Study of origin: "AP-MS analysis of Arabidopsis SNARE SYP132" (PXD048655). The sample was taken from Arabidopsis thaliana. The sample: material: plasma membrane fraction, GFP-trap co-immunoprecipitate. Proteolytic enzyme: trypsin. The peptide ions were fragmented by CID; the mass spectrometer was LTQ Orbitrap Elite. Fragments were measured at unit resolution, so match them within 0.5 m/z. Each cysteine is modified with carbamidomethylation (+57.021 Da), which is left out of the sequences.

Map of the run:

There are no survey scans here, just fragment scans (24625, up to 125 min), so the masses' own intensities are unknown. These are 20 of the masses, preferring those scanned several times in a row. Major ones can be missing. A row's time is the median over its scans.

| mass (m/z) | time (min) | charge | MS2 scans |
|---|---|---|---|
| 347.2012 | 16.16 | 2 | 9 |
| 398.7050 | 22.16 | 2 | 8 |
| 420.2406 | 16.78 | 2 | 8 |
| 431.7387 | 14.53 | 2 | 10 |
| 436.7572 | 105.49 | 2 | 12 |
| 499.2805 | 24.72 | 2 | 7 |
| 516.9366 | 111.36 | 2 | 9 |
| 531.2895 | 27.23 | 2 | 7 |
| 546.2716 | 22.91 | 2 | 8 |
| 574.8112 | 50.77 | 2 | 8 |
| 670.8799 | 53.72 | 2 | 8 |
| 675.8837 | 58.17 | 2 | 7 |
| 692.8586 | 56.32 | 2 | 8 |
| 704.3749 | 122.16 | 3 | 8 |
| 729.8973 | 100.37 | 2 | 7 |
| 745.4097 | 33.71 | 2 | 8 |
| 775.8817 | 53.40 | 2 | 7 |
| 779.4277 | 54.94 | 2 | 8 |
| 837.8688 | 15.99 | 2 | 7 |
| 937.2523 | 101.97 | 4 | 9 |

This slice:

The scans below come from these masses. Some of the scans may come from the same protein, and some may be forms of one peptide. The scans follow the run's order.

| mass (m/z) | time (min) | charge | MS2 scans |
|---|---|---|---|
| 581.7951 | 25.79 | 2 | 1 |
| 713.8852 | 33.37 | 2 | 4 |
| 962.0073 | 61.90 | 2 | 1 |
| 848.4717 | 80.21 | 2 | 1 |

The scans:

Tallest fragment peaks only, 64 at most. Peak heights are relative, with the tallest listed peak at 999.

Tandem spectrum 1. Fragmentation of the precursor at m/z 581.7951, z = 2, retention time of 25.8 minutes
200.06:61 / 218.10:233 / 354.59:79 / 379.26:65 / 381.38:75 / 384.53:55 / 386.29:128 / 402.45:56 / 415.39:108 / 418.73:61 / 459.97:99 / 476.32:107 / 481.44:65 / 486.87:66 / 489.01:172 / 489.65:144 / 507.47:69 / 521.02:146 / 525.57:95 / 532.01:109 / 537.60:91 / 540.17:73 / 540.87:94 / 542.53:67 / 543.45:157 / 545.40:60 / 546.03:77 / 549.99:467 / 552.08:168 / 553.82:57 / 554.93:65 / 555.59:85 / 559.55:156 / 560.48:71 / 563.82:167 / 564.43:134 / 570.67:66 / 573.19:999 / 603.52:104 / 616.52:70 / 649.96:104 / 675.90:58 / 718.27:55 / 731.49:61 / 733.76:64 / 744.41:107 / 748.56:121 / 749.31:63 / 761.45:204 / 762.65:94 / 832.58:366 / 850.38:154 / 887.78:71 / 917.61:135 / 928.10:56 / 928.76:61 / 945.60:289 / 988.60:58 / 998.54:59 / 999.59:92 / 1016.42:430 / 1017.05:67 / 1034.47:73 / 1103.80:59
Peaks accounted for: 218.10 = y2; 402.45 = y4; 543.45 = b4; 761.45 = b5; 832.58 = b6; 945.60 = b7; 1016.42 = b8; 603.52 = y5-17; 731.49 = y6-18; 744.41 = b5-17; 998.54 = b8-18; 999.59 = b8-17; 386.29 = a3; 917.61 = a7; 573.19 = prec-18^2+
Peptide candidates:
1) RQEEW(diox)ALAK (confidence 0.90)

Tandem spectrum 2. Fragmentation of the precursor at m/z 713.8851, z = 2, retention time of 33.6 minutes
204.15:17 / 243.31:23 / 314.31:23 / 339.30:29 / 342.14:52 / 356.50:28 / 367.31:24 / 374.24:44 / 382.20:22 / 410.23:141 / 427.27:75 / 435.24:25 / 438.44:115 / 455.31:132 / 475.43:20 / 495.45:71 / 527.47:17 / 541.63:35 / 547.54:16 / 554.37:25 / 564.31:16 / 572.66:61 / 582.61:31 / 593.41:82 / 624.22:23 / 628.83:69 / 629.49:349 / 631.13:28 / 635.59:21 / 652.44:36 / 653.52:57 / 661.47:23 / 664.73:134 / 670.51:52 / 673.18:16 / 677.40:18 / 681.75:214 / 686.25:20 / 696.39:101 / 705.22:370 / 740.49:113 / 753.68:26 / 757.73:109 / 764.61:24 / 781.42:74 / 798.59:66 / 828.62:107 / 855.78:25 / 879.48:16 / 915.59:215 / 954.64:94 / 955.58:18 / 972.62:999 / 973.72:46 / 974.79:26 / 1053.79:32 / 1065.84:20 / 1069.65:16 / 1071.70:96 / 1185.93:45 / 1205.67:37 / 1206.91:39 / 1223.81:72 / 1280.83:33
Peaks accounted for: 374.24 = y4; 475.43 = y5; 629.49 = y7; 757.73 = y8; 828.62 = y9; 915.59 = y10; 972.62 = y11; 1071.70 = y12; 593.41 = y13^2+; 455.31 = b5; 670.51 = b8; 798.59 = b9; 1223.81 = b14; 1280.83 = b15; 554.37 = y6-18; 740.49 = y8-17; 954.64 = y11-18; 339.30 = b4-17; 438.44 = b5-17; 495.45 = b6-17; 652.44 = b8-18; 653.52 = b8-17; 1205.67 = b14-18; 705.22 = prec-18^2+; 973.72 = y11 13C
Peptide candidates:
1) LGANVGSAQGPTGLGK (confidence 0.99)

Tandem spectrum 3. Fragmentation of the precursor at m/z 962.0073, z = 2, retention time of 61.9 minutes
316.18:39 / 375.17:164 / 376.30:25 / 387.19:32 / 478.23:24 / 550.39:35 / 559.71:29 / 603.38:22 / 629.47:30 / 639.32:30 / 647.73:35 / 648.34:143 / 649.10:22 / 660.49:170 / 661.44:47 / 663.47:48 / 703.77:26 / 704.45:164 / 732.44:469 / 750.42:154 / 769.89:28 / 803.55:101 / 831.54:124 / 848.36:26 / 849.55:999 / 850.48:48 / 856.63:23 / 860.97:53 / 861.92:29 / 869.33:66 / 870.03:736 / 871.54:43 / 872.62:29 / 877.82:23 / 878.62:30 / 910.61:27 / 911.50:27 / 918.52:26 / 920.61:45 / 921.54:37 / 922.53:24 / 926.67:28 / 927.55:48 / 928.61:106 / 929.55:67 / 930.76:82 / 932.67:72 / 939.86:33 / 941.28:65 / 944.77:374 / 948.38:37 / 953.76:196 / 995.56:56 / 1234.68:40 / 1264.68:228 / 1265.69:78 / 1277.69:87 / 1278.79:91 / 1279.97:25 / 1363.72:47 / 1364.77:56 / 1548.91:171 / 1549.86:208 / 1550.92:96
Peaks accounted for: 375.17 = y3; 603.38 = y5; 660.49 = y6; 871.54 = y8; 928.61 = y9; 648.34 = y12^2+; 926.67 = y16^2+; 387.19 = b3; 629.47 = b5; 995.56 = b8; 1548.91 = b14; 831.54 = b15^2+; 910.61 = y9-18; 1277.69 = y12-17; 376.30 = y3 13C; 661.44 = y6 13C; 872.62 = y8 13C; 929.55 = y9 13C
Peptide candidates:
1) APW(diox)LEPLRGPNGLDLSR (confidence 0.85)

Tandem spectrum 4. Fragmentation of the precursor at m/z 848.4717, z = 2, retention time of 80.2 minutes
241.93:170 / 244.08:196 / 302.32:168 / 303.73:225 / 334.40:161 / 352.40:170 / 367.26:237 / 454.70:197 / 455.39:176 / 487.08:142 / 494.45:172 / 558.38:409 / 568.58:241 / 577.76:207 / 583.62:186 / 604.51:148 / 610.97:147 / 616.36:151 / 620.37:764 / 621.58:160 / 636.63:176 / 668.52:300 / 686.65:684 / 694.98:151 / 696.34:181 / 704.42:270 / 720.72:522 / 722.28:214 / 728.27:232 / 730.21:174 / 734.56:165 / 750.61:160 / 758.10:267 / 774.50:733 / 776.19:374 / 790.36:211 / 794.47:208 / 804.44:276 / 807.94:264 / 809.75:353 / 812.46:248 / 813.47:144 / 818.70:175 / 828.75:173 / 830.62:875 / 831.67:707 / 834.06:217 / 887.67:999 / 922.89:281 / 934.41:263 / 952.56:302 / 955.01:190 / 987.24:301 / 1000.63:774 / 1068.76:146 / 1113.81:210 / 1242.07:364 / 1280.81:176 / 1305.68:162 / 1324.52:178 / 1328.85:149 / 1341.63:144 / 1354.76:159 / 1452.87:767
Peaks accounted for: 774.50 = y6; 887.67 = y7; 1000.63 = y8; 1113.81 = y9; 1242.07 = y10; 1354.76 = y11; 734.56 = y12^2+; 455.39 = b4; 583.62 = b5; 809.75 = b7; 922.89 = b8; 1452.87 = b12; 1068.76 = b9-17
Peptide candidates:
1) IDLIQIIIYM(diox)GFPK (confidence 0.90)

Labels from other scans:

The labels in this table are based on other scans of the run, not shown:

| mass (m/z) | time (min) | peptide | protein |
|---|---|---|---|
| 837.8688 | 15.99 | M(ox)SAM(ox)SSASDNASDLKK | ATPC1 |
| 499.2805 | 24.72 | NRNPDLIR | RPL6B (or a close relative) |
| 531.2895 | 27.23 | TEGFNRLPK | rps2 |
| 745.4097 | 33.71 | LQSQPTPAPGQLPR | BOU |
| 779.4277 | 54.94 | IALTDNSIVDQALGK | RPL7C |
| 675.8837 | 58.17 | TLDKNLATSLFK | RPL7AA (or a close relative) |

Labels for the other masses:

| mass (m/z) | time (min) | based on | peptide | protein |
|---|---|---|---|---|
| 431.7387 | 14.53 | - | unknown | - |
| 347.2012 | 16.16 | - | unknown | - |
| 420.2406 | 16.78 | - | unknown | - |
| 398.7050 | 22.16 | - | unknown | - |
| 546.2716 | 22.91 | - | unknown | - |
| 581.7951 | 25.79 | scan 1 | RQEEW(diox)ALAK | RPL7C |
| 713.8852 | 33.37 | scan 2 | LGANVGSAQGPTGLGK | psbC |
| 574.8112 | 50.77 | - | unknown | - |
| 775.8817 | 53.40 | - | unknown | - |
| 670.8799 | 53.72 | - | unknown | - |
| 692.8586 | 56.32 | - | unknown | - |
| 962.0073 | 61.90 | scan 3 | APW(diox)LEPLRGPNGLDLSR | psbC |
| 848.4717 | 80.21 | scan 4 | IDLIQIIIYM(diox)GFPK | rps3 |
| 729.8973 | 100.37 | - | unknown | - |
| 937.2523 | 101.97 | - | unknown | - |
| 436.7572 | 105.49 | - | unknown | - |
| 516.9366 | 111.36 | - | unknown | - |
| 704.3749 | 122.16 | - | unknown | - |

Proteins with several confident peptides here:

- Scans 2 and 3: 2 peptides of Photosystem II CP43 reaction center protein (psbC, P56778). These scans cover residues 324-339 and 363-379 of its 473 residues.